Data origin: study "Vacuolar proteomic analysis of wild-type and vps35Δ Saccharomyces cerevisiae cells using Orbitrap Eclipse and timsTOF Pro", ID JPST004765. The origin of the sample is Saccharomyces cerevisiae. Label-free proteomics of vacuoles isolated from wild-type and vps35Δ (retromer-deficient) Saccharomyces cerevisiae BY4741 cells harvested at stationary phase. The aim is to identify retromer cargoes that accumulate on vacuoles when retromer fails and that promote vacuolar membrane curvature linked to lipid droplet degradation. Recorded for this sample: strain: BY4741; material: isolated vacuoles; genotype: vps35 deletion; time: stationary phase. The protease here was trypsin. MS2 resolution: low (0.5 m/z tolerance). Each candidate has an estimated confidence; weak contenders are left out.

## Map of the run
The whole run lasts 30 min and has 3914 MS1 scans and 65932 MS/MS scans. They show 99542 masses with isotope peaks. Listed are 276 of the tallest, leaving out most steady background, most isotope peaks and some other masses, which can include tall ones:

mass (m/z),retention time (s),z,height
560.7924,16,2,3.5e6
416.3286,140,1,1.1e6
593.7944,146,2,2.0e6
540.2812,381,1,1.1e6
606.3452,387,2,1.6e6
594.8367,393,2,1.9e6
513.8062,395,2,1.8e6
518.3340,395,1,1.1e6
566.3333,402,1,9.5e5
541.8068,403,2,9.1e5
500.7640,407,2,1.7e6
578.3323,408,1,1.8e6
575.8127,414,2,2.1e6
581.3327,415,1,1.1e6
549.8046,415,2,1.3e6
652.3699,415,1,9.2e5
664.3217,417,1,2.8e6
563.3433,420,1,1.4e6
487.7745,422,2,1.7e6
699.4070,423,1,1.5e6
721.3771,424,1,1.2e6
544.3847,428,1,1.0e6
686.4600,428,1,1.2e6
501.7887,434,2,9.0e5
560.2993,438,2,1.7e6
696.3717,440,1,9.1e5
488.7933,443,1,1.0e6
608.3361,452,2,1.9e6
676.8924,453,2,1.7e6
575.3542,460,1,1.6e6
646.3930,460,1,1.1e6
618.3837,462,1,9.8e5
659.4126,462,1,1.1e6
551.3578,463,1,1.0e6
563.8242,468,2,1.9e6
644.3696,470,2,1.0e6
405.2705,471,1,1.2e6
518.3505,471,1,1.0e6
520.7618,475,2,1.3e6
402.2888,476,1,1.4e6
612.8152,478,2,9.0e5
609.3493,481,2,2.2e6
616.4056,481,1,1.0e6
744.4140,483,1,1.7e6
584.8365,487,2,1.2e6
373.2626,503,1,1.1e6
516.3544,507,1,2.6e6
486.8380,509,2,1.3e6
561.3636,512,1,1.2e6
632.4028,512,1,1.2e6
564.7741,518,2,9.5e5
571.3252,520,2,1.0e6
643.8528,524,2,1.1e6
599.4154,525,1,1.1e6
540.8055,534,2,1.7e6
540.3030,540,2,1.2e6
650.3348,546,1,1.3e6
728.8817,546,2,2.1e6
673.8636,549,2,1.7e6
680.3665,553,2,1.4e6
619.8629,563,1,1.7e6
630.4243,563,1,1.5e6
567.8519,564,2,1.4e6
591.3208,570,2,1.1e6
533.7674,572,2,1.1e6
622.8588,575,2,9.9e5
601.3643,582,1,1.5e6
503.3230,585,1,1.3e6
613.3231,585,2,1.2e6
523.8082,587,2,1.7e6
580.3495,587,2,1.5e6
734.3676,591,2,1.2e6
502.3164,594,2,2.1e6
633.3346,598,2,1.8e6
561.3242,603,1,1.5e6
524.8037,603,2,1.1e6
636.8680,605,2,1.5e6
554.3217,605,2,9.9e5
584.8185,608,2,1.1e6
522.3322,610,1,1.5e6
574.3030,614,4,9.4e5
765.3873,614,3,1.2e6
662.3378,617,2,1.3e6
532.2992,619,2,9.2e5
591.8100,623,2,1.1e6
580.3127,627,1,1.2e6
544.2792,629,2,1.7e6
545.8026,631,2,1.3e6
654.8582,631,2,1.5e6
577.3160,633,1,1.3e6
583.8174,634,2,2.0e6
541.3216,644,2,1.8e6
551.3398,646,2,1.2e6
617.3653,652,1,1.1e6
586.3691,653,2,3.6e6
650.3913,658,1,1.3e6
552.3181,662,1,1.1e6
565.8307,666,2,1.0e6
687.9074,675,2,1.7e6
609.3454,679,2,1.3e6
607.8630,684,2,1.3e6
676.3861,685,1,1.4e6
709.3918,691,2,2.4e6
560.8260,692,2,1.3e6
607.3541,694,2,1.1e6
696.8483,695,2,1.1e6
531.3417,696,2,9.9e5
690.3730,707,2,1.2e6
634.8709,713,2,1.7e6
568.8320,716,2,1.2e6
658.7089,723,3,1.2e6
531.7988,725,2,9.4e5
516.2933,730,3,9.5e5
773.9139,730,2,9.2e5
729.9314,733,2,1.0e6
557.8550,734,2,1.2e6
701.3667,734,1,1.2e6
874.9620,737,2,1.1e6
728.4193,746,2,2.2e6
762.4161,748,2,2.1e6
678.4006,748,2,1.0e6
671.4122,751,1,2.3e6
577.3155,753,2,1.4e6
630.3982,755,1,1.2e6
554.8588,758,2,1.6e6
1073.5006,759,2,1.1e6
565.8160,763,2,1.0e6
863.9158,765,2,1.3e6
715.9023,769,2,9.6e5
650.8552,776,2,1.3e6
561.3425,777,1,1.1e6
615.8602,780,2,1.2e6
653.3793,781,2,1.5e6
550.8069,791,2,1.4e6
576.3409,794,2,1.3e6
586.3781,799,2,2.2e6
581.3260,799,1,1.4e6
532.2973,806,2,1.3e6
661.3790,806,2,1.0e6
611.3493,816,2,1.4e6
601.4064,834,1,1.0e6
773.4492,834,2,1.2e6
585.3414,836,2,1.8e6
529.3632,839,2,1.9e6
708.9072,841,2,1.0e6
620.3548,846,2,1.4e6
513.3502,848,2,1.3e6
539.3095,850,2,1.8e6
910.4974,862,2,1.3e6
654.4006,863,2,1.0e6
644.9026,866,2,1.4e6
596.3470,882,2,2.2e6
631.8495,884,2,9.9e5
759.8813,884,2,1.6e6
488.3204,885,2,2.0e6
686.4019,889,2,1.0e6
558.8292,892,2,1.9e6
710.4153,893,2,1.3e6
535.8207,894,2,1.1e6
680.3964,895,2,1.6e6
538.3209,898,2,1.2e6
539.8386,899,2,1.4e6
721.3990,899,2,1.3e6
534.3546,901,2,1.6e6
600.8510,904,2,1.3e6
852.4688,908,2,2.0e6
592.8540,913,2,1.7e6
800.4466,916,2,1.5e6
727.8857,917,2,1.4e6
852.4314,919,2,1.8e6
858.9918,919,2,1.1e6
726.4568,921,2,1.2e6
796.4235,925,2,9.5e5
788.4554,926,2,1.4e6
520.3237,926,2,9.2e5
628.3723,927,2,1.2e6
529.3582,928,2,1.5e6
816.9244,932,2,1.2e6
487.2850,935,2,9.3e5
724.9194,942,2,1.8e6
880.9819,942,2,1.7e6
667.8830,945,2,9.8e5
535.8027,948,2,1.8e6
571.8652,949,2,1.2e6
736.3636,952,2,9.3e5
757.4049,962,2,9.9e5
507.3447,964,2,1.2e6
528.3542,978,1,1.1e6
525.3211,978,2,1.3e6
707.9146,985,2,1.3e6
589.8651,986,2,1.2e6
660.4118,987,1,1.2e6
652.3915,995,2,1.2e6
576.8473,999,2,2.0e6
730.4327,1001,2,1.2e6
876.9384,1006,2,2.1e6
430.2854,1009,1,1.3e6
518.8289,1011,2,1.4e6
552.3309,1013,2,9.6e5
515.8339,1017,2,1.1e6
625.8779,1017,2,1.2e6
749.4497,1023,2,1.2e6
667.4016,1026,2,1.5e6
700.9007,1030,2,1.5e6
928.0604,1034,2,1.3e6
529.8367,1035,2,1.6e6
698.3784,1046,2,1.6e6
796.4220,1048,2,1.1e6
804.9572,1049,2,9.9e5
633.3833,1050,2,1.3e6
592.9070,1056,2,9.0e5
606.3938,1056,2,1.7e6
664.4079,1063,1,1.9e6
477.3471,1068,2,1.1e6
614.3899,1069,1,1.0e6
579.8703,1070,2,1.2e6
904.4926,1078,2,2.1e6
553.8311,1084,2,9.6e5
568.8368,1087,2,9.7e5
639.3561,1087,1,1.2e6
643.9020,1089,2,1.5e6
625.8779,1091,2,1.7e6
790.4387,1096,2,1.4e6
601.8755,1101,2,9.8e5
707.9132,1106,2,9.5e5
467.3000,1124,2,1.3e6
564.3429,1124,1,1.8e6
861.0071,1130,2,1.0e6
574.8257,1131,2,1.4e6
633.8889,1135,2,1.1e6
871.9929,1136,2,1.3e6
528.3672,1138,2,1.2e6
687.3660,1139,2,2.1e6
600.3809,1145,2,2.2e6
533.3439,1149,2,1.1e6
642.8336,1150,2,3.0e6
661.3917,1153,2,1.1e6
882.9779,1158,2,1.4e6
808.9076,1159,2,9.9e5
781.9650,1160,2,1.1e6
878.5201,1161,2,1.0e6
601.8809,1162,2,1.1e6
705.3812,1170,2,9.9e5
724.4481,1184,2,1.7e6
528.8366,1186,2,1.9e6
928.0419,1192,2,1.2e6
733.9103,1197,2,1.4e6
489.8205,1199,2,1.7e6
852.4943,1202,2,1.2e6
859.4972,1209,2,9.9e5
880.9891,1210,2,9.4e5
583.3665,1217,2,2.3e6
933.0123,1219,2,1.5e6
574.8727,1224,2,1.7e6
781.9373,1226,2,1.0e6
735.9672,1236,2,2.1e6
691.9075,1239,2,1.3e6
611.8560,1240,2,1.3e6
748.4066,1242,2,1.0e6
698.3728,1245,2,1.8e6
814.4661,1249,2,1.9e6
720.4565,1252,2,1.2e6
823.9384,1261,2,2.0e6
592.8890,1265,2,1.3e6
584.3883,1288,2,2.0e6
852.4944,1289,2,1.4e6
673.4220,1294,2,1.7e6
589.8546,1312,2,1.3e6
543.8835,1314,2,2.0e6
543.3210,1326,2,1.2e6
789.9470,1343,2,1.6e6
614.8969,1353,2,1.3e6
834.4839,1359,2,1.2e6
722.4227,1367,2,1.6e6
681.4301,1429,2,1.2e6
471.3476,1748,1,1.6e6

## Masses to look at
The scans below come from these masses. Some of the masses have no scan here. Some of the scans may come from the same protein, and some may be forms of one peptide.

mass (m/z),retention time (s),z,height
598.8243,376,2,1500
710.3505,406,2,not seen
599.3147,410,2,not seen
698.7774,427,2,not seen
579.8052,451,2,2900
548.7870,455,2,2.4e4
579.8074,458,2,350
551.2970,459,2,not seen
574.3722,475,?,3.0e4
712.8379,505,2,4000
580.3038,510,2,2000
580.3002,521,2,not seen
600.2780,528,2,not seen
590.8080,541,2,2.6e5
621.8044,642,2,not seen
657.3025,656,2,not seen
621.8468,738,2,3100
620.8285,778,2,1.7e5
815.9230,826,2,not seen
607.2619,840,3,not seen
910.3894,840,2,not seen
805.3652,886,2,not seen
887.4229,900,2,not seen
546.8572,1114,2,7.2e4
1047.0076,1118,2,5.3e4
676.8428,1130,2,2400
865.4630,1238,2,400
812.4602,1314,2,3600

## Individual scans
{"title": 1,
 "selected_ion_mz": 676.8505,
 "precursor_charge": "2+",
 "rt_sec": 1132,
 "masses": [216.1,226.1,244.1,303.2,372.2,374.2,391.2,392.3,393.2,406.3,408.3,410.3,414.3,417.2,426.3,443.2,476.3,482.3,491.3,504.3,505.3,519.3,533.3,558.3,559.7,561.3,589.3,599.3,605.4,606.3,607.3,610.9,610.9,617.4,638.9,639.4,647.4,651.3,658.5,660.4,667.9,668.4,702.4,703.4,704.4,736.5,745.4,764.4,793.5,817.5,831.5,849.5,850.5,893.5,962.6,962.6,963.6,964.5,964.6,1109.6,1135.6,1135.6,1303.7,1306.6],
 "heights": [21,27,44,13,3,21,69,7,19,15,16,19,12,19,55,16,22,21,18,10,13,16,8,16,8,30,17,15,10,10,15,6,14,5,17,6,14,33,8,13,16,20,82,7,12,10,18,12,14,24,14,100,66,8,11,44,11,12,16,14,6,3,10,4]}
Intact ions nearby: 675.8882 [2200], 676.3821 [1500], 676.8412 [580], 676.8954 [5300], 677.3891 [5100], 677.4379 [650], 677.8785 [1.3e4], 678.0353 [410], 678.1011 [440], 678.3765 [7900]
Call: DQFLFIYHAAK
Confidence: 0.99
Fragment assignments: {"216.1": "a2", "226.1": "b2-H2O", "244.1": "b2", "374.2": "b3-NH3", "391.2": "b3", "392.3": "b3 13C", "408.3": "y4-H2O", "426.3": "y4", "476.3": "a4", "504.3": "b4", "589.3": "y5", "651.3": "b5", "667.9": "precursor-H2O(2+)", "702.4": "y6", "703.4": "y6 13C", "736.5": "a6", "764.4": "b6", "831.5": "y7-H2O", "849.5": "y7", "850.5": "y7 13C", "962.6": "y8", "963.6": "y8 13C", "1109.6": "y9", "1135.6": "b9"}

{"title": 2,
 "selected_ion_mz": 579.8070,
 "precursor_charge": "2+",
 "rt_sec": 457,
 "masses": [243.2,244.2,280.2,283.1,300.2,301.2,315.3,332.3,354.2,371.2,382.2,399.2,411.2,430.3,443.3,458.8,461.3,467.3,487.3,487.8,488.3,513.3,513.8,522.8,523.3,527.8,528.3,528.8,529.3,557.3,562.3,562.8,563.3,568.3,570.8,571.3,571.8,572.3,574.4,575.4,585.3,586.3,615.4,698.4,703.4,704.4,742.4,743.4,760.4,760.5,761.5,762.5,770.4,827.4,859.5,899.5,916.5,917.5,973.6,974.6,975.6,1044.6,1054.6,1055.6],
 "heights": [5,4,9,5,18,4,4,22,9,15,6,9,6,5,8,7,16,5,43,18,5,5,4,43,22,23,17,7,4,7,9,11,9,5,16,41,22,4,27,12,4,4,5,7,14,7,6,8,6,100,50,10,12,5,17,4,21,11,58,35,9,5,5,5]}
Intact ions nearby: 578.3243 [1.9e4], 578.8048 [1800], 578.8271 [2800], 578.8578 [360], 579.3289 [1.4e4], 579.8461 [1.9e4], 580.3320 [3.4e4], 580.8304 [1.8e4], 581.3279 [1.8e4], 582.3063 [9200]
Call: NAGGVGELEK[Carbamidomethyl]K
Confidence: 0.70
Close rivals: anything else (0.30)
Fragment assignments: {"243.2": "b3", "283.1": "b4-NH3", "300.2": "b4", "315.3": "y2-NH3", "332.3": "y2", "371.2": "a5", "382.2": "b5-NH3", "399.2": "b5", "430.3": "y7(2+)", "443.3": "y3-H2O", "458.8": "y8(2+)", "461.3": "y3", "487.3": "y9(2+)", "522.8": "y10(2+)", "568.3": "b7-NH3", "570.8": "precursor-H2O(2+)", "574.4": "y4", "575.4": "y4 13C", "585.3": "b7", "698.4": "b8", "703.4": "y5", "704.4": "y5 13C", "742.4": "y6-H2O", "743.4": "y6-NH3", "760.5": "y6", "761.5": "y6 13C", "827.4": "b9", "859.5": "y7", "899.5": "y8-NH3", "916.5": "y8", "917.5": "y8 13C", "973.6": "y9", "974.6": "y9 13C", "1044.6": "y10"}

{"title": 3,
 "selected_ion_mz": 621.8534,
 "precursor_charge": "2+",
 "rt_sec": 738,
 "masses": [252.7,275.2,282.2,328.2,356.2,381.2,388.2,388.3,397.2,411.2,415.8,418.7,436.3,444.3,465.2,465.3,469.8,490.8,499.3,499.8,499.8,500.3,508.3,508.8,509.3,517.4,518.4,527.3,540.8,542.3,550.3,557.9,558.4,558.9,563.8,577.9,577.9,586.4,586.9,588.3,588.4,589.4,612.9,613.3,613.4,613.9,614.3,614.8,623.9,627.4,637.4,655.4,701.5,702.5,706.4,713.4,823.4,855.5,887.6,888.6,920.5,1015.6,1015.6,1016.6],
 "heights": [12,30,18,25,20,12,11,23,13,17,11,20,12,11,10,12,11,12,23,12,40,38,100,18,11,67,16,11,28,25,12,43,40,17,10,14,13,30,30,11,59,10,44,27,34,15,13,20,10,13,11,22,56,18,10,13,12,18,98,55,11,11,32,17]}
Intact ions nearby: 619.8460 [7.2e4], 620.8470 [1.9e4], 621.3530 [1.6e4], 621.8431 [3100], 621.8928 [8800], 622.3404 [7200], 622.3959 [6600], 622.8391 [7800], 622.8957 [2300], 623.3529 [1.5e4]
Call: AGVQGELAEIKK
Confidence: 0.99
Fragment assignments: {"275.2": "y2", "328.2": "a4", "356.2": "b4", "388.3": "y3", "415.8": "y7(2+)", "444.3": "y8(2+)", "499.3": "y4-H2O or y9-H2O(2+)", "500.3": "y4-NH3", "508.3": "y9(2+)", "517.4": "y4", "518.4": "y4 13C", "542.3": "b6", "557.9": "y10(2+)", "586.4": "y11(2+)", "588.4": "y5", "589.4": "y5 13C", "612.9": "precursor-H2O(2+)", "637.4": "b7-H2O", "655.4": "b7", "701.5": "y6", "702.5": "y6 13C", "855.5": "b9", "887.6": "y8", "888.6": "y8 13C", "1015.6": "y9", "1016.6": "y9 13C"}

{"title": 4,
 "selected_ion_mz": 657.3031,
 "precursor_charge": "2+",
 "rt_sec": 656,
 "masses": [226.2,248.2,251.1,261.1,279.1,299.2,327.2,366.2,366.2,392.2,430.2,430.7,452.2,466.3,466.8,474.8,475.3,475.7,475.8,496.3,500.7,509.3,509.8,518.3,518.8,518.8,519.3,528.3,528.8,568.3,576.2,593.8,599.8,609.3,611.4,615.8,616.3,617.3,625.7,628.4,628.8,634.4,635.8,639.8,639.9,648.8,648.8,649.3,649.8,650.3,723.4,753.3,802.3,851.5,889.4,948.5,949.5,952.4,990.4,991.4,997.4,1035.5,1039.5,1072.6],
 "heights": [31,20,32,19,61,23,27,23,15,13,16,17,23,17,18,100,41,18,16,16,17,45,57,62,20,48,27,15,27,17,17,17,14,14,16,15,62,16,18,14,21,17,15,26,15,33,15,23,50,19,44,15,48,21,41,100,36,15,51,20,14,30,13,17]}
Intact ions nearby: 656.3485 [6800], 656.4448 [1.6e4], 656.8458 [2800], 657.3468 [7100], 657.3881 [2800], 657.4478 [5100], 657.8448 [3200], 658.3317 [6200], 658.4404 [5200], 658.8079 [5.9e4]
Call: YDSPQNEYGIK
Confidence: 0.99
Fragment assignments: {"251.1": "a2", "261.1": "b2-H2O", "279.1": "b2", "299.2": "y3-H2O", "366.2": "b3", "474.8": "y8(2+)", "518.3": "y9(2+)", "609.3": "y5", "723.4": "y6", "851.5": "y7", "948.5": "y8", "949.5": "y8 13C", "997.4": "b8", "1035.5": "y9"}

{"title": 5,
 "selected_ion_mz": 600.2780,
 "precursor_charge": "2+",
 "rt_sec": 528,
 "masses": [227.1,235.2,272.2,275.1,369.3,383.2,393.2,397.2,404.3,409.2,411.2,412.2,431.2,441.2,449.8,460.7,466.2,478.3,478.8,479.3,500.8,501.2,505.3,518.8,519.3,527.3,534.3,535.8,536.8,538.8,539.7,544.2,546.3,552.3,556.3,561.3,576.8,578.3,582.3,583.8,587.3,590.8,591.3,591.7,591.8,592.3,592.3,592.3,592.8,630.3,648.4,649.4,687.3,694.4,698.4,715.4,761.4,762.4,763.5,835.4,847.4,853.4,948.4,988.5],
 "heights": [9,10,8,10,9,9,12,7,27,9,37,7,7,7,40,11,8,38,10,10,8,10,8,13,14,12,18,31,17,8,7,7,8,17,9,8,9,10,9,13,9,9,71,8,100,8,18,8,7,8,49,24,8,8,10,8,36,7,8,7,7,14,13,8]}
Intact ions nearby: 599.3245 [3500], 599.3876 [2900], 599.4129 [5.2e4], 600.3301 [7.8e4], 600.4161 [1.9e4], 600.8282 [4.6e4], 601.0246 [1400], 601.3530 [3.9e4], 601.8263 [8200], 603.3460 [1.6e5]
Call: EDGHLEDGLSK
Confidence: 0.99
Fragment assignments: {"227.1": "b2-H2O", "404.3": "y4", "411.2": "a4", "449.8": "y8(2+)", "478.3": "y9(2+)", "519.3": "y5", "534.3": "b5-H2O", "535.8": "y10(2+)", "552.3": "b5", "591.3": "precursor-H2O(2+)", "630.3": "y6-H2O", "648.4": "y6", "649.4": "y6 13C", "761.4": "y7", "762.4": "y7 13C", "835.4": "b8-H2O", "853.4": "b8", "948.4": "b9-H2O"}

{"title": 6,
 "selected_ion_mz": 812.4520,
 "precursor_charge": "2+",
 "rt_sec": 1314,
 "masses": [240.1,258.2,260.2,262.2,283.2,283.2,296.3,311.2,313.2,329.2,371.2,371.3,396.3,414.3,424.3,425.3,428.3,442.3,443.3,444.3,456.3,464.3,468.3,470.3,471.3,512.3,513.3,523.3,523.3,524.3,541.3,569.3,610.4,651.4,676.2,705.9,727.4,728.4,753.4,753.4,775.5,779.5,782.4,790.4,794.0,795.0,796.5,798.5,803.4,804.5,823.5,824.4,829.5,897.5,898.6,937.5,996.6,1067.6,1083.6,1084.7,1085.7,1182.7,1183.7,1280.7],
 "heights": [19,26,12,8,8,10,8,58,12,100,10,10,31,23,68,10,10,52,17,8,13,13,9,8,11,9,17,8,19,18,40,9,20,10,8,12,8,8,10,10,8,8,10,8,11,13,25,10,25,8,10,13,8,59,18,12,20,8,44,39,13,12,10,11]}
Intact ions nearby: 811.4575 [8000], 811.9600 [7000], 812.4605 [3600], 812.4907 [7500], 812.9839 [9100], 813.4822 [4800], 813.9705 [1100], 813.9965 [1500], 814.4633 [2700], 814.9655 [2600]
Call: EQAIVSVTPLLYYK
Confidence: 0.99
Fragment assignments: {"240.1": "b2-H2O", "258.2": "b2", "311.2": "b3-H2O", "329.2": "b3", "414.3": "a4", "424.3": "b4-H2O", "442.3": "b4", "443.3": "b4 13C", "456.3": "y3-NH3", "513.3": "a5", "523.3": "b5-H2O", "541.3": "b5", "569.3": "y4-NH3", "610.4": "b6-H2O", "727.4": "b7", "796.5": "y6", "803.4": "precursor-H2O(2+)", "897.5": "y7", "898.6": "y7 13C", "996.6": "y8", "1083.6": "y9", "1182.7": "y10", "1183.7": "y10 13C"}

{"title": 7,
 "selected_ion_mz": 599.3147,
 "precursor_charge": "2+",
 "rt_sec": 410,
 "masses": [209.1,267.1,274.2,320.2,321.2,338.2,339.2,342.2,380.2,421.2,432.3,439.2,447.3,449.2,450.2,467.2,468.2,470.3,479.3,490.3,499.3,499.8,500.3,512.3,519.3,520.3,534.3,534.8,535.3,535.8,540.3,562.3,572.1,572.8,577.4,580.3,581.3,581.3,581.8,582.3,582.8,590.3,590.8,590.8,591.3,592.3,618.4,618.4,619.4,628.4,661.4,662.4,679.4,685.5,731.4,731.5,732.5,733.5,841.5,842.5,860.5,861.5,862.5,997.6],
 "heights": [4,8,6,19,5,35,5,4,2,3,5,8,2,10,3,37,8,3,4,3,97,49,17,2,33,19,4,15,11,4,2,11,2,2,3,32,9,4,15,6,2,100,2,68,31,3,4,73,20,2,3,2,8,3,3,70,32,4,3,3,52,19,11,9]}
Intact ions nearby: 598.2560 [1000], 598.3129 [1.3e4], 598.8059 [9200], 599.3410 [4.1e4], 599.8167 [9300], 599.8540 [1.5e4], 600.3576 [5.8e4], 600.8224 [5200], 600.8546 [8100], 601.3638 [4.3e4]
Call: EAHEIVSK[Carboxymethyl]AR
Confidence: 0.70
Close rivals: anything else (0.30)
Fragment assignments: {"320.2": "b3-H2O", "338.2": "b3", "432.3": "y3", "439.2": "a4", "449.2": "b4-H2O", "467.2": "b4", "468.2": "b4 13C", "499.3": "y8(2+)", "519.3": "y4", "534.8": "y9(2+)", "562.3": "b5-H2O", "580.3": "b5", "581.3": "b5 13C", "590.3": "precursor-H2O(2+)", "618.4": "y5", "619.4": "y5 13C", "661.4": "b6-H2O", "679.4": "b6", "731.5": "y6", "732.5": "y6 13C", "860.5": "y7", "861.5": "y7 13C", "997.6": "y8"}

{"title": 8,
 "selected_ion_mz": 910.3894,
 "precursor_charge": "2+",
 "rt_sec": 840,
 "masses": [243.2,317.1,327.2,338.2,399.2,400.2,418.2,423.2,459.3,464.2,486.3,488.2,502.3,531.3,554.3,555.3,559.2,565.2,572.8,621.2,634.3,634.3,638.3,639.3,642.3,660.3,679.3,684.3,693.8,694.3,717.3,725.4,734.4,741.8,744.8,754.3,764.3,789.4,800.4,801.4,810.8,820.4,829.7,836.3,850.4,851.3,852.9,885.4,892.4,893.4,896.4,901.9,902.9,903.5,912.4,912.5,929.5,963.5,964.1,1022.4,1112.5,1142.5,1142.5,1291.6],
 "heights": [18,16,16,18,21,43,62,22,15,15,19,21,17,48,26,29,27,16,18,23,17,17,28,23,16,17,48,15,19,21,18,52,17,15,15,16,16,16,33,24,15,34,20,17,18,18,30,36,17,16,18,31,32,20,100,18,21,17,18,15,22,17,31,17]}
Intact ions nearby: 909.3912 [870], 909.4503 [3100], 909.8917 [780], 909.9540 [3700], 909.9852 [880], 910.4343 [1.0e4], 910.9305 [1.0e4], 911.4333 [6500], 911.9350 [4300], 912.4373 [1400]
Call: DSNTLFQEC[Carbamidomethyl]SHYYR
Confidence: 0.99
Fragment assignments: {"317.1": "b3", "338.2": "y2", "400.2": "b4-H2O", "418.2": "b4", "531.3": "b5", "638.3": "y4", "660.3": "b6-H2O", "725.4": "y5", "789.4": "b7-NH3", "852.9": "y13(2+)", "885.4": "y6", "1142.5": "y8", "1291.6": "a11"}

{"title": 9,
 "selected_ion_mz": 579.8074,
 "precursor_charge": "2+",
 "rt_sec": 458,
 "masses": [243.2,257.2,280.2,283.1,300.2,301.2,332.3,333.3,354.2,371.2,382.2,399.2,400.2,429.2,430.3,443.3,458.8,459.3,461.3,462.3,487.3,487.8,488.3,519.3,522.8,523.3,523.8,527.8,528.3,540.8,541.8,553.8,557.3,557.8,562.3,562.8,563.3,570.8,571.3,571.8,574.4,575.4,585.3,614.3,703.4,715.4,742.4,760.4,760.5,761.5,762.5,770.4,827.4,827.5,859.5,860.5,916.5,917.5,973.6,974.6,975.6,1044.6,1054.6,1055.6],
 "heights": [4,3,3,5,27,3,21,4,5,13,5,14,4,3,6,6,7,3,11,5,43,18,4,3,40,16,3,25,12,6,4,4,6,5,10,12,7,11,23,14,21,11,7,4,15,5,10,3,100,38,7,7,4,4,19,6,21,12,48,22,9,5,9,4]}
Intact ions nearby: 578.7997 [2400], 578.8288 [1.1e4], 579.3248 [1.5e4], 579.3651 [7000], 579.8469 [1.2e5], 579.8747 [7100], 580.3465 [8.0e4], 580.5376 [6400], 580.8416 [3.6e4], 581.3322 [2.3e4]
Call: NAGGVGELEK[Carbamidomethyl]K
Confidence: 0.70
Close rivals: anything else (0.30)
Fragment assignments: {"243.2": "b3", "283.1": "b4-NH3", "300.2": "b4", "332.3": "y2", "371.2": "a5", "382.2": "b5-NH3", "399.2": "b5", "400.2": "b5 13C", "430.3": "y7(2+)", "443.3": "y3-H2O", "458.8": "y8(2+)", "461.3": "y3", "487.3": "y9(2+)", "522.8": "y10(2+)", "570.8": "precursor-H2O(2+)", "574.4": "y4", "585.3": "b7", "703.4": "y5", "742.4": "y6-H2O", "760.5": "y6", "761.5": "y6 13C", "827.4": "b9", "859.5": "y7", "860.5": "y7 13C", "916.5": "y8", "917.5": "y8 13C", "973.6": "y9", "974.6": "y9 13C", "1044.6": "y10"}

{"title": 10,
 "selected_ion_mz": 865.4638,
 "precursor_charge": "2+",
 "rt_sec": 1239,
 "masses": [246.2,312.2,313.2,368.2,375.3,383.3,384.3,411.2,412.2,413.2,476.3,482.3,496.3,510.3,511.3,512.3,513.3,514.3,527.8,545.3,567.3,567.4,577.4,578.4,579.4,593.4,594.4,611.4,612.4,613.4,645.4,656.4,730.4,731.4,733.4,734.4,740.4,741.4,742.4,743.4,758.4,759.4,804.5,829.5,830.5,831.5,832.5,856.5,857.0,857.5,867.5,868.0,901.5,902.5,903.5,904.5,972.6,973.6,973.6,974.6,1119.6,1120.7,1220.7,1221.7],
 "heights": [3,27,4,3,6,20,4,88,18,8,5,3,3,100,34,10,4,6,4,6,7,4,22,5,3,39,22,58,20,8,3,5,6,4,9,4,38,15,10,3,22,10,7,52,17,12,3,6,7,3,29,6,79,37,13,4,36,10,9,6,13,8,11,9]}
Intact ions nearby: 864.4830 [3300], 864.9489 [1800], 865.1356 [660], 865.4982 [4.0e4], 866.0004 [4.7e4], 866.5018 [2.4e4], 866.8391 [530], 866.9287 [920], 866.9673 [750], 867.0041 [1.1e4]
Call: no reliable match

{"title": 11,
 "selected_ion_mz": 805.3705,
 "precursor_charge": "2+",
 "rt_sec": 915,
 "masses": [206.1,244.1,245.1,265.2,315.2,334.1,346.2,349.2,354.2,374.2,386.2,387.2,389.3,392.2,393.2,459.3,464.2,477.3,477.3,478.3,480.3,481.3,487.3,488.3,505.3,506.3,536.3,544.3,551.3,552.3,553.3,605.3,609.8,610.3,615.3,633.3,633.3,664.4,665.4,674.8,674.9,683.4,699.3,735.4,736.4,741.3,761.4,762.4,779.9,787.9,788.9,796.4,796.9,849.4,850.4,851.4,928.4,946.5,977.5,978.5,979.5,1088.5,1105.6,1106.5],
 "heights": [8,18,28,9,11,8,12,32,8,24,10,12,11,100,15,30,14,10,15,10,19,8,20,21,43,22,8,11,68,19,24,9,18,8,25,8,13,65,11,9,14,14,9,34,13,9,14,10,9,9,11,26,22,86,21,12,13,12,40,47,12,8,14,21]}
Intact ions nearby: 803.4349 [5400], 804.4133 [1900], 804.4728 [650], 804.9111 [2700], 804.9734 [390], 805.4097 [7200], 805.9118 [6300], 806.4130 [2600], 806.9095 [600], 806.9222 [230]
Call: unknown

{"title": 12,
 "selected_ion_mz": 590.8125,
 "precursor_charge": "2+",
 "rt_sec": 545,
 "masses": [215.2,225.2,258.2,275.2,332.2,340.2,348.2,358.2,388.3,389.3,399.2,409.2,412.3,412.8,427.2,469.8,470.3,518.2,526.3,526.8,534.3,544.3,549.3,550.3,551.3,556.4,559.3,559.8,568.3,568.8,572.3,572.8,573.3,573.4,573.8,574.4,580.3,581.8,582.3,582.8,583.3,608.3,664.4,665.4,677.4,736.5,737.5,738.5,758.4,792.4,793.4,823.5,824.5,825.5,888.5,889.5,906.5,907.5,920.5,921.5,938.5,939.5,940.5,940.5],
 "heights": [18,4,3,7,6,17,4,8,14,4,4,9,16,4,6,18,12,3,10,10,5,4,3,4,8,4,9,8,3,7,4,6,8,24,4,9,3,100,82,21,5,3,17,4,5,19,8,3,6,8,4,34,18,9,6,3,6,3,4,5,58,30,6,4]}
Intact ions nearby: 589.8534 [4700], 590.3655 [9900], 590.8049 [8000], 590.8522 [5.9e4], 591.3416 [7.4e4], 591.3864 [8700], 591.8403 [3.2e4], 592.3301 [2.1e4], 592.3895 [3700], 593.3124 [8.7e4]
Call: EIDSYK[Carbamidomethyl]IQK
Confidence: 0.90
Fragment assignments: {"215.2": "a2", "225.2": "b2-H2O", "258.2": "y2-NH3", "275.2": "y2", "340.2": "b3-H2O", "358.2": "b3", "388.3": "y3", "389.3": "y3 13C", "412.3": "y6(2+)", "427.2": "b4-H2O", "469.8": "y7(2+)", "526.3": "y8(2+)", "556.4": "y4-NH3", "573.4": "y4", "580.3": "a5", "581.8": "precursor-H2O(2+)", "608.3": "b5", "736.5": "y5", "737.5": "y5 13C", "793.4": "b6", "823.5": "y6", "824.5": "y6 13C", "888.5": "b7-H2O", "906.5": "b7", "907.5": "b7 13C", "920.5": "y7-H2O", "921.5": "y7-NH3", "938.5": "y7", "939.5": "y7 13C"}

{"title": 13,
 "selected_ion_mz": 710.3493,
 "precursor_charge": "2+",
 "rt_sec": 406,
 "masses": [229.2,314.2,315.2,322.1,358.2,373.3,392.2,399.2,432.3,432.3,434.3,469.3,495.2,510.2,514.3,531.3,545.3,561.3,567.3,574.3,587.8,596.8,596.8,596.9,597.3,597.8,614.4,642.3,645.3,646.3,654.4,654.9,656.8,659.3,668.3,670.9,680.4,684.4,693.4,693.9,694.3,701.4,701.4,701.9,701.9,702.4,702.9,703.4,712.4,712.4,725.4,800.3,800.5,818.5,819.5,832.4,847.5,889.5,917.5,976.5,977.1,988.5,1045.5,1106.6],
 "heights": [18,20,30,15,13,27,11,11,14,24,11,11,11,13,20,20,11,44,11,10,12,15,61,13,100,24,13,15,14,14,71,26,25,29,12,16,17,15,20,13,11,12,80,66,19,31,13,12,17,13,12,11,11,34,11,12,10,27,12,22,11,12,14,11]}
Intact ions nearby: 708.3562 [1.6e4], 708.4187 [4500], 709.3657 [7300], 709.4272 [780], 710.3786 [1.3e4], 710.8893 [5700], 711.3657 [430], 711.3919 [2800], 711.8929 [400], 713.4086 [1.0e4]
Call: LNSESAKEEGVEK
Confidence: 0.99
Fragment assignments: {"315.2": "b3", "358.2": "y3-NH3", "432.3": "y4", "514.3": "b5-NH3", "531.3": "b5", "561.3": "y5", "574.3": "a6", "596.8": "y11(2+)", "701.4": "precursor-H2O(2+)", "712.4": "b7-H2O", "800.5": "y7-H2O", "818.5": "y7", "819.5": "y7 13C", "889.5": "y8", "976.5": "y9", "988.5": "b9", "1045.5": "b10"}

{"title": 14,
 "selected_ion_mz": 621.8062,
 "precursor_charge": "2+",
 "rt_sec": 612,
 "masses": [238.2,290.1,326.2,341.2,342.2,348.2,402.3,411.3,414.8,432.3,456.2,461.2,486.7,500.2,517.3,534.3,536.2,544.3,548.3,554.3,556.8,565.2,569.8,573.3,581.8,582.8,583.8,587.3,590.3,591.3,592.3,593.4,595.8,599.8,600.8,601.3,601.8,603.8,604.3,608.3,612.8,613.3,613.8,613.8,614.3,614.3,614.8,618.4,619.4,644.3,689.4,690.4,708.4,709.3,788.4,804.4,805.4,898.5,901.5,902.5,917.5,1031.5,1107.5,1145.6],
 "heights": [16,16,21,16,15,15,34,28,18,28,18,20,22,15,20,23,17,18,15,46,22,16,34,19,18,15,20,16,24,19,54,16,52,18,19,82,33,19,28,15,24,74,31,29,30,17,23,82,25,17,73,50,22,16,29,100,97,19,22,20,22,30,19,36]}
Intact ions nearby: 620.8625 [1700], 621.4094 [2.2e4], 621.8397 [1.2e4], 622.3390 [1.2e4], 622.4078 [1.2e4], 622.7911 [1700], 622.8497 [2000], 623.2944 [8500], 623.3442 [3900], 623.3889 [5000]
Call: PNNLDATDINR
Confidence: 0.99
Fragment assignments: {"326.2": "b3", "402.3": "y3", "411.3": "a4", "517.3": "y4", "536.2": "b5-H2O", "554.3": "b5", "573.3": "y10(2+)", "608.3": "b6-NH3", "612.8": "precursor-H2O(2+)", "613.8": "precursor-NH3(2+)", "618.4": "y5", "619.4": "y5 13C", "689.4": "y6", "708.4": "b7-H2O", "804.4": "y7", "917.5": "y8", "1031.5": "y9", "1145.6": "y10"}

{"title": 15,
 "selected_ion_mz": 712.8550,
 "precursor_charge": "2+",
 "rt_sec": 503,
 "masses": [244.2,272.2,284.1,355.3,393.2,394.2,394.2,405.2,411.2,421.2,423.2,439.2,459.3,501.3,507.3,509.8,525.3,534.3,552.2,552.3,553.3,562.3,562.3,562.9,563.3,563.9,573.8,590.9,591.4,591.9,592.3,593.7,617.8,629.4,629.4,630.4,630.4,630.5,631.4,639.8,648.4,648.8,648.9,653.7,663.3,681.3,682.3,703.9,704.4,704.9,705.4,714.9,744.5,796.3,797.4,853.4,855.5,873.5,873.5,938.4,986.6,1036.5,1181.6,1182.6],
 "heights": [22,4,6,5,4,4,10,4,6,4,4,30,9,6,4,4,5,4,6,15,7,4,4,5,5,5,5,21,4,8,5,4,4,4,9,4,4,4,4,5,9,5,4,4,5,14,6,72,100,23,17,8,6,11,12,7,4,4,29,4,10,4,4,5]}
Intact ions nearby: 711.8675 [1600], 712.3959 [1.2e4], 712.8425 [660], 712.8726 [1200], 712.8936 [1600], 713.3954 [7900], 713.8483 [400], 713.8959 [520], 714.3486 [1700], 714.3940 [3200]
Compared with scan 5, this peptide measures about 225.15 Da heavier. The peaks in common include that scan's b5 and b8. Moved by the same mass, divided by the ion's charge: that scan's y4 to 629.4 (y6 here), y5 to 744.5 (y7 here), y6 to 873.5 (y8 here), y7 to 986.6 (y9 here), y8(2+) to 562.3 (y10(2+) here).
Call: EDGHLEDGLSKPK
Confidence: 0.99
Fragment assignments: {"244.2": "y2", "284.1": "b3-H2O", "355.3": "y3-NH3", "411.2": "a4", "421.2": "b4-H2O", "439.2": "b4", "459.3": "y4", "534.3": "b5-H2O", "552.3": "b5", "562.3": "y10(2+)", "590.9": "y11(2+)", "629.4": "y6", "630.4": "y6 13C", "648.4": "y12(2+)", "663.3": "b6-H2O", "681.3": "b6", "682.3": "b6 13C", "703.9": "precursor-H2O(2+)", "744.5": "y7", "796.3": "b7", "853.4": "b8", "855.5": "y8-H2O", "873.5": "y8", "938.4": "a9", "986.6": "y9", "1181.6": "b11"}

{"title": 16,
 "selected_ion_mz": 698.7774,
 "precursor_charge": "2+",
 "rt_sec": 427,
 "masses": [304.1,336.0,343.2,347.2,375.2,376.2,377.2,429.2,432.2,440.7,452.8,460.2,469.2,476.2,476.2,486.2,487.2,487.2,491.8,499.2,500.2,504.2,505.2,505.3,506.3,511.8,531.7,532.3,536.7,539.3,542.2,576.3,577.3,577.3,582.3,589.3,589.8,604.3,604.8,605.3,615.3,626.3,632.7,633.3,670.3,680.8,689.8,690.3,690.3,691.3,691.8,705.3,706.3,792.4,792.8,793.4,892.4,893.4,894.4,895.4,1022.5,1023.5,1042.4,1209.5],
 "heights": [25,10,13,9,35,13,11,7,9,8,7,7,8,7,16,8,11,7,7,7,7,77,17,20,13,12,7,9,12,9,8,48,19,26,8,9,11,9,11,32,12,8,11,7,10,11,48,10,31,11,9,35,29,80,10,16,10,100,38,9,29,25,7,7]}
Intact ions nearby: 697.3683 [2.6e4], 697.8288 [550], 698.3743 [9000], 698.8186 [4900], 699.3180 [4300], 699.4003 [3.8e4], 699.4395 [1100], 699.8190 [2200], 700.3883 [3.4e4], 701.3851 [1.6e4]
Call: GMDAETSEADENK
Confidence: 0.99
Fragment assignments: {"304.1": "b3", "347.2": "a4", "375.2": "b4", "376.2": "b4 13C", "476.2": "a5", "486.2": "b5-H2O", "487.2": "y4-H2O or b5-NH3", "504.2": "b5", "505.3": "y4", "511.8": "y9(2+)", "576.3": "y5", "577.3": "y5 13C", "604.8": "y11(2+)", "605.3": "b6", "670.3": "y12(2+)", "689.8": "precursor-H2O(2+)", "705.3": "y6", "792.4": "y7", "892.4": "b9", "893.4": "y8", "894.4": "y8 13C", "1022.5": "y9"}

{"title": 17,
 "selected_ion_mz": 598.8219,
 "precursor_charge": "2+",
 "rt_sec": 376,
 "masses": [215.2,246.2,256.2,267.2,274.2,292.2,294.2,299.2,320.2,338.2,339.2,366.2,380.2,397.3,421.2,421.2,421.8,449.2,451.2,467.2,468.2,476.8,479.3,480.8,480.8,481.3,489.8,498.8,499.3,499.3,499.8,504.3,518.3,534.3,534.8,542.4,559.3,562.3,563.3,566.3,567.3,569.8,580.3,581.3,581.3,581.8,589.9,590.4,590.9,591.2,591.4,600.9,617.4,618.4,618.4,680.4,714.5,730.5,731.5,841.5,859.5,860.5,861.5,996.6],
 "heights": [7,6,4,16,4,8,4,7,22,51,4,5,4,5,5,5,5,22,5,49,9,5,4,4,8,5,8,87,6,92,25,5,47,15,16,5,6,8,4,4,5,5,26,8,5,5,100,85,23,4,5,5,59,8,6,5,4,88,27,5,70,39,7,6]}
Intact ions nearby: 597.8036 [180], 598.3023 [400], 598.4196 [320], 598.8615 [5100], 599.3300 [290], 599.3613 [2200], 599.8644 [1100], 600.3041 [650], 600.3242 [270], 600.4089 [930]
Call: EAHEIVSK[Carbamidomethyl]AR
Confidence: 0.70
Close rivals: anything else (0.30)
Fragment assignments: {"246.2": "y2", "320.2": "b3-H2O", "338.2": "b3", "449.2": "b4-H2O", "467.2": "b4", "468.2": "b4 13C", "489.8": "y8-H2O(2+)", "498.8": "y8(2+)", "518.3": "y4", "534.3": "y9(2+)", "562.3": "b5-H2O", "580.3": "b5", "581.3": "b5 13C", "589.9": "precursor-H2O(2+)", "617.4": "y5", "618.4": "y5 13C", "730.5": "y6", "731.5": "y6 13C", "841.5": "y7-H2O", "859.5": "y7", "860.5": "y7 13C", "996.6": "y8"}

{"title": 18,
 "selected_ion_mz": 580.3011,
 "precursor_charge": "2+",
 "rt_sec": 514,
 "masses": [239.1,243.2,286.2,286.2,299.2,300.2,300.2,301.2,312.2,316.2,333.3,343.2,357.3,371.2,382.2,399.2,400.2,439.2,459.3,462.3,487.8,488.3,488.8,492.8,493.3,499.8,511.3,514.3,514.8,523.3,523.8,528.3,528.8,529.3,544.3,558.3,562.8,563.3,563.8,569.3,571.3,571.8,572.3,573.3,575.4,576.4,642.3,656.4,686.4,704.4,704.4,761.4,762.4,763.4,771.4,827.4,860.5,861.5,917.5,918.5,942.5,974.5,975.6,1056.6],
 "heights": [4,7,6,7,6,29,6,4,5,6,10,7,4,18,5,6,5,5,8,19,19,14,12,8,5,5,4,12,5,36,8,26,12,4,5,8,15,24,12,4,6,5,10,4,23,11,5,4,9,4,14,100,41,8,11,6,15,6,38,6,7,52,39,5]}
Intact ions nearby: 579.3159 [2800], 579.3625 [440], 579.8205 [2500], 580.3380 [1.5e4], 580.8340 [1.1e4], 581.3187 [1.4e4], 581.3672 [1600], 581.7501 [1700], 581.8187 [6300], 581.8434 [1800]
Call: NAGGVGELEK[Carboxymethyl]K
Confidence: 0.70
Close rivals: anything else (0.30)
Fragment assignments: {"243.2": "b3", "300.2": "b4", "316.2": "y2-NH3", "333.3": "y2", "371.2": "a5", "382.2": "b5-NH3", "399.2": "b5", "439.2": "b6-NH3", "459.3": "y8(2+)", "462.3": "y3", "487.8": "y9(2+)", "514.3": "y10-H2O(2+)", "523.3": "y10(2+)", "558.3": "y4-NH3", "571.3": "precursor-H2O(2+)", "575.4": "y4", "576.4": "y4 13C", "686.4": "y5-H2O", "704.4": "y5", "761.4": "y6", "762.4": "y6 13C", "827.4": "b9", "860.5": "y7", "861.5": "y7 13C", "917.5": "y8", "918.5": "y8 13C", "974.5": "y9", "975.6": "y9 13C"}

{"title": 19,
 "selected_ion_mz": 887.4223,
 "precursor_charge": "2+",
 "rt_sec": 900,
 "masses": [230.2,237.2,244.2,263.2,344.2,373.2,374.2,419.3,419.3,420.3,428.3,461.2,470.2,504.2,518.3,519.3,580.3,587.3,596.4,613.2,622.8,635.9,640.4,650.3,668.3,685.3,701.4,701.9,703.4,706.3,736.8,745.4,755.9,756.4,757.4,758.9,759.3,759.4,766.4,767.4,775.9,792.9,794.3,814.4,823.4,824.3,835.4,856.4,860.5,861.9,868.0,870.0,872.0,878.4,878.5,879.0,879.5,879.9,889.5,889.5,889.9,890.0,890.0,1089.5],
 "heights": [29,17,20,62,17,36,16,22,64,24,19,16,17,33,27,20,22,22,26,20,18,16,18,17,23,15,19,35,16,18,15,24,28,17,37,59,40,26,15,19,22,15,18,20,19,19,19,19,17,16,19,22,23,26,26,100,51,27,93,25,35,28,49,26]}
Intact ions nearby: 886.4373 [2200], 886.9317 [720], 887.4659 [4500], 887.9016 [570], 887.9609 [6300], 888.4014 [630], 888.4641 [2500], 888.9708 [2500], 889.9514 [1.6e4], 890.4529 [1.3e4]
Call: QEDPNTQQESVVRPF
Confidence: 0.99
Fragment assignments: {"230.2": "a2", "263.2": "y2", "373.2": "b3", "419.3": "y3", "420.3": "y3 13C", "470.2": "b4", "518.3": "y4", "668.3": "b6-NH3", "685.3": "b6", "701.4": "y12(2+)", "758.9": "y13(2+)", "823.4": "y14(2+)", "878.5": "precursor-H2O(2+)", "1089.5": "y9"}

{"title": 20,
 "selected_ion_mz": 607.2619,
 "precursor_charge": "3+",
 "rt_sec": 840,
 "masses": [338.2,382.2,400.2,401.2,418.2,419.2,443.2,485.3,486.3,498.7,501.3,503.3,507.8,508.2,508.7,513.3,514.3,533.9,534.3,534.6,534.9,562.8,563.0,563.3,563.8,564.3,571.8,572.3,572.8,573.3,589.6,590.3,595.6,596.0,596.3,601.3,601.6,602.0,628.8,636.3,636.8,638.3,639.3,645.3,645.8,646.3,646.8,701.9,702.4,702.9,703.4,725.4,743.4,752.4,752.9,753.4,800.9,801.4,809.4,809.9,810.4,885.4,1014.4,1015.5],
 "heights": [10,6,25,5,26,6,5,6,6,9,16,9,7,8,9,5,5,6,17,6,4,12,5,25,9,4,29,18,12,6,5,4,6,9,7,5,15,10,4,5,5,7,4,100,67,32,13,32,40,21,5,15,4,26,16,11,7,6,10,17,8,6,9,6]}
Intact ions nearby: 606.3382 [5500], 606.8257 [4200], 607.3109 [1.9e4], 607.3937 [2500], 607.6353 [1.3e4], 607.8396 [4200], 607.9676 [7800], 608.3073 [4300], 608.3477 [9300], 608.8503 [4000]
The same neutral mass as scan 8, at another charge and at about the same time. Recurring here: scan 8's b4, y2, y4, y5 and y6.
Call: DSNTLFQEC[Carbamidomethyl]SHYYR
Confidence: 0.99
Fragment assignments: {"338.2": "y2", "400.2": "b4-H2O", "418.2": "b4", "419.2": "b4 13C", "501.3": "y3", "503.3": "a5", "507.8": "y7(2+)", "513.3": "b5-H2O", "514.3": "b5-NH3", "571.8": "y8(2+)", "601.6": "precursor-H2O(3+)", "638.3": "y4", "645.3": "y9(2+)", "701.9": "y10(2+)", "725.4": "y5", "752.4": "y11(2+)", "809.4": "y12(2+)", "885.4": "y6", "1014.4": "y7", "1015.5": "y7 13C"}

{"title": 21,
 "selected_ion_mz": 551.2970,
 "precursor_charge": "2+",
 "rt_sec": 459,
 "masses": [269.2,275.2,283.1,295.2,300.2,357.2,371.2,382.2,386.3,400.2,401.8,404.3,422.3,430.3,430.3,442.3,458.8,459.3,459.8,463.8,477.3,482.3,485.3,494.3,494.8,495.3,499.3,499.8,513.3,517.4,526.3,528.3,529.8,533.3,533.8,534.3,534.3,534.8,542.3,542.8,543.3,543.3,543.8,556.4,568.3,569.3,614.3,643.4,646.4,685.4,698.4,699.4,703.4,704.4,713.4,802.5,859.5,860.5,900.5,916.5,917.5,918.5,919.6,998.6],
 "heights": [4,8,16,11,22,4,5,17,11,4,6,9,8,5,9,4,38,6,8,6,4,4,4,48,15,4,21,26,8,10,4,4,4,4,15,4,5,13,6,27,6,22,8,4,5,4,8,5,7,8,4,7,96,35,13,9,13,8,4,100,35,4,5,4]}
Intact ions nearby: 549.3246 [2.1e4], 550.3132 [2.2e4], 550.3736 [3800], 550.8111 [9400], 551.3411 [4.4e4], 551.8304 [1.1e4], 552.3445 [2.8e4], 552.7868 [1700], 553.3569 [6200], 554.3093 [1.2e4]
Call: NAGGVGELEKK
Confidence: 0.99
Fragment assignments: {"275.2": "y2", "283.1": "b4-NH3", "300.2": "b4", "371.2": "a5", "382.2": "b5-NH3", "386.3": "y3-H2O", "401.8": "y7(2+)", "404.3": "y3", "430.3": "y8(2+)", "458.8": "y9(2+)", "494.3": "y10(2+)", "499.3": "y4-H2O", "517.4": "y4", "542.3": "precursor-H2O(2+)", "568.3": "b7-NH3", "646.4": "y5", "685.4": "y6-H2O", "698.4": "b8", "703.4": "y6", "704.4": "y6 13C", "802.5": "y7", "859.5": "y8", "860.5": "y8 13C", "916.5": "y9", "917.5": "y9 13C"}

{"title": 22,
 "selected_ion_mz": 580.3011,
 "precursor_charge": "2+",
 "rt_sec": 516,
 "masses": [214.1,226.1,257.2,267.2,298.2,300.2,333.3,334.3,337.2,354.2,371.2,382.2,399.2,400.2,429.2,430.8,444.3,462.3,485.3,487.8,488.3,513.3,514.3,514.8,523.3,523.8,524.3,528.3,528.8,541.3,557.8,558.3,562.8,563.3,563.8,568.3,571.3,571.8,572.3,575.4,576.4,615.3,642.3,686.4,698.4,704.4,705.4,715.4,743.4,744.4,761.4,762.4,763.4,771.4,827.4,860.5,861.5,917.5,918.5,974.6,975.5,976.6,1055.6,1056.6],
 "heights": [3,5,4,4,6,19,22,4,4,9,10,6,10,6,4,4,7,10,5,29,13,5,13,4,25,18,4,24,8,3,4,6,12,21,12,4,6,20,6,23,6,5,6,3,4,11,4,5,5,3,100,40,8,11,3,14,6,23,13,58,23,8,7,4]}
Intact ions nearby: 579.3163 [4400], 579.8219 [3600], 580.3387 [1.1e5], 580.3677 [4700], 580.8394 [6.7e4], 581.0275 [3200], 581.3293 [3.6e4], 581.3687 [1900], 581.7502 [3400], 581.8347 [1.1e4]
Compared with scan 21, this peptide measures about 58.01 Da heavier. The peaks in common include scan 21's b4 and b8. Shifted by that mass: scan 21's y2 to 333.3, y3 to 462.3, y4 to 575.4, y5 to 704.4, y6 to 761.4.
Call: NAGGVGELEK[Carboxymethyl]K
Confidence: 0.70
Close rivals: anything else (0.30)
Fragment assignments: {"226.1": "b3-NH3", "300.2": "b4", "333.3": "y2", "371.2": "a5", "382.2": "b5-NH3", "399.2": "b5", "430.8": "y7(2+)", "444.3": "y3-H2O", "462.3": "y3", "487.8": "y9(2+)", "514.3": "y10-H2O(2+)", "523.3": "y10(2+)", "558.3": "y4-NH3", "568.3": "b7-NH3", "571.3": "precursor-H2O(2+)", "575.4": "y4", "576.4": "y4 13C", "686.4": "y5-H2O", "698.4": "b8", "704.4": "y5", "705.4": "y5 13C", "743.4": "y6-H2O", "761.4": "y6", "762.4": "y6 13C", "827.4": "b9", "860.5": "y7", "861.5": "y7 13C", "917.5": "y8", "918.5": "y8 13C", "974.6": "y9", "975.5": "y9 13C"}

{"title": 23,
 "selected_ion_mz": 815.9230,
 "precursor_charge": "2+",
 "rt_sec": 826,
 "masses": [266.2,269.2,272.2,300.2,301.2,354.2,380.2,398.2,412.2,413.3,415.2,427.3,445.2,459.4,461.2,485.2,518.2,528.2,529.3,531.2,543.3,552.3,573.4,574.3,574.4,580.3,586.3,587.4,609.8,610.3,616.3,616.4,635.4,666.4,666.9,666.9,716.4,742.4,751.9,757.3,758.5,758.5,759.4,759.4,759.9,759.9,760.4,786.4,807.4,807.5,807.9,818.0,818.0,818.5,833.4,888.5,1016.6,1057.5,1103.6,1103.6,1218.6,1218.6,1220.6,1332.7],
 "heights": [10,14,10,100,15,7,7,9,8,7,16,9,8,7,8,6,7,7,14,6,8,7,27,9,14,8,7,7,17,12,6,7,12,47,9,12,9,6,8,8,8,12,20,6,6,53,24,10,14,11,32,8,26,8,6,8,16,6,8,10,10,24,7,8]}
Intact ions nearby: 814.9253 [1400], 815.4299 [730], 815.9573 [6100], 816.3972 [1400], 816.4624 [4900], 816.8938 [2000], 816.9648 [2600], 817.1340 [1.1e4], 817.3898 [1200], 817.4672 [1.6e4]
Call: IWLDSEEGQNAIKK
Confidence: 0.99
Fragment assignments: {"272.2": "a2", "300.2": "b2", "413.3": "b3", "459.4": "y4", "528.2": "b4", "543.3": "y10-H2O(2+)", "552.3": "y10(2+)", "573.4": "y5", "574.3": "y5 13C", "587.4": "a5", "609.8": "y11(2+)", "666.4": "y12(2+)", "716.4": "a6", "758.5": "y7", "759.4": "y13(2+)", "1016.6": "y9", "1103.6": "y10", "1218.6": "y11"}

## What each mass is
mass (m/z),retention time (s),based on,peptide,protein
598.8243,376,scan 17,EAHEIVSK[Carbamidomethyl]AR (uncertain),"VMA10, if the peptide is right"
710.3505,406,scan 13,LNSESAKEEGVEK,NQM1
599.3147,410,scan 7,EAHEIVSK[Carboxymethyl]AR (uncertain),"VMA10, if the peptide is right"
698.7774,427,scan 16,GMDAETSEADENK,CAC2
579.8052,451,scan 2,NAGGVGELEK[Carbamidomethyl]K (uncertain),"VMA10, if the peptide is right"
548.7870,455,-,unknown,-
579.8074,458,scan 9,NAGGVGELEK[Carbamidomethyl]K (uncertain),"VMA10, if the peptide is right"
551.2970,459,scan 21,NAGGVGELEKK,VMA10
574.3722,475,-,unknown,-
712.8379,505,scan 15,EDGHLEDGLSKPK,TUB3
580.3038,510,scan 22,NAGGVGELEK[Carboxymethyl]K (uncertain),"VMA10, if the peptide is right"
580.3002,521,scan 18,NAGGVGELEK[Carboxymethyl]K (uncertain),"VMA10, if the peptide is right"
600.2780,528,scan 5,EDGHLEDGLSK,TUB3
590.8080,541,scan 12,EIDSYK[Carbamidomethyl]IQK,VMA10
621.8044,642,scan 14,PNNLDATDINR,HMG1
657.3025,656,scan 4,YDSPQNEYGIK,EPL1
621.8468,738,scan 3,AGVQGELAEIKK,VMA10
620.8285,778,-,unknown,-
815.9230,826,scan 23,IWLDSEEGQNAIKK,HMG1
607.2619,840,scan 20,DSNTLFQEC[Carbamidomethyl]SHYYR,HMG1
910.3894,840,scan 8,DSNTLFQEC[Carbamidomethyl]SHYYR,HMG1
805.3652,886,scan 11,unknown,-
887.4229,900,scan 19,QEDPNTQQESVVRPF,CAC2
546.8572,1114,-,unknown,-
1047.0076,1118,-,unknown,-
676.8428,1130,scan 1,DQFLFIYHAAK,PTP1
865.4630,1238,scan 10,unknown,-
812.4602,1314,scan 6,EQAIVSVTPLLYYK,HMG1

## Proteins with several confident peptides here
- Scans 3, 12 and 21: 3 peptides of V-type proton ATPase subunit G (VMA10, P48836). These scans cover residues 42-50, 61-71 and 74-85 of its 114 residues. Scans 2, 7, 9, 17, 18 and 22 may belong here too.
- Scans 5 and 15: 2 peptides of Tubulin alpha-3 chain (TUB3, P09734). These scans cover residues 32-44 of its 445 residues.
- Scans 6, 8, 14, 20 and 23: 4 peptides of 3-hydroxy-3-methylglutaryl-coenzyme A reductase 1 (HMG1, P12683). These scans cover residues 67-80, 459-472, 762-775 and 1033-1043 of its 1054 residues.
- Scans 16 and 19: 2 peptides of Chromatin assembly factor 1 subunit B (CAC2, Q04199). These scans cover residues 100-127 of its 468 residues.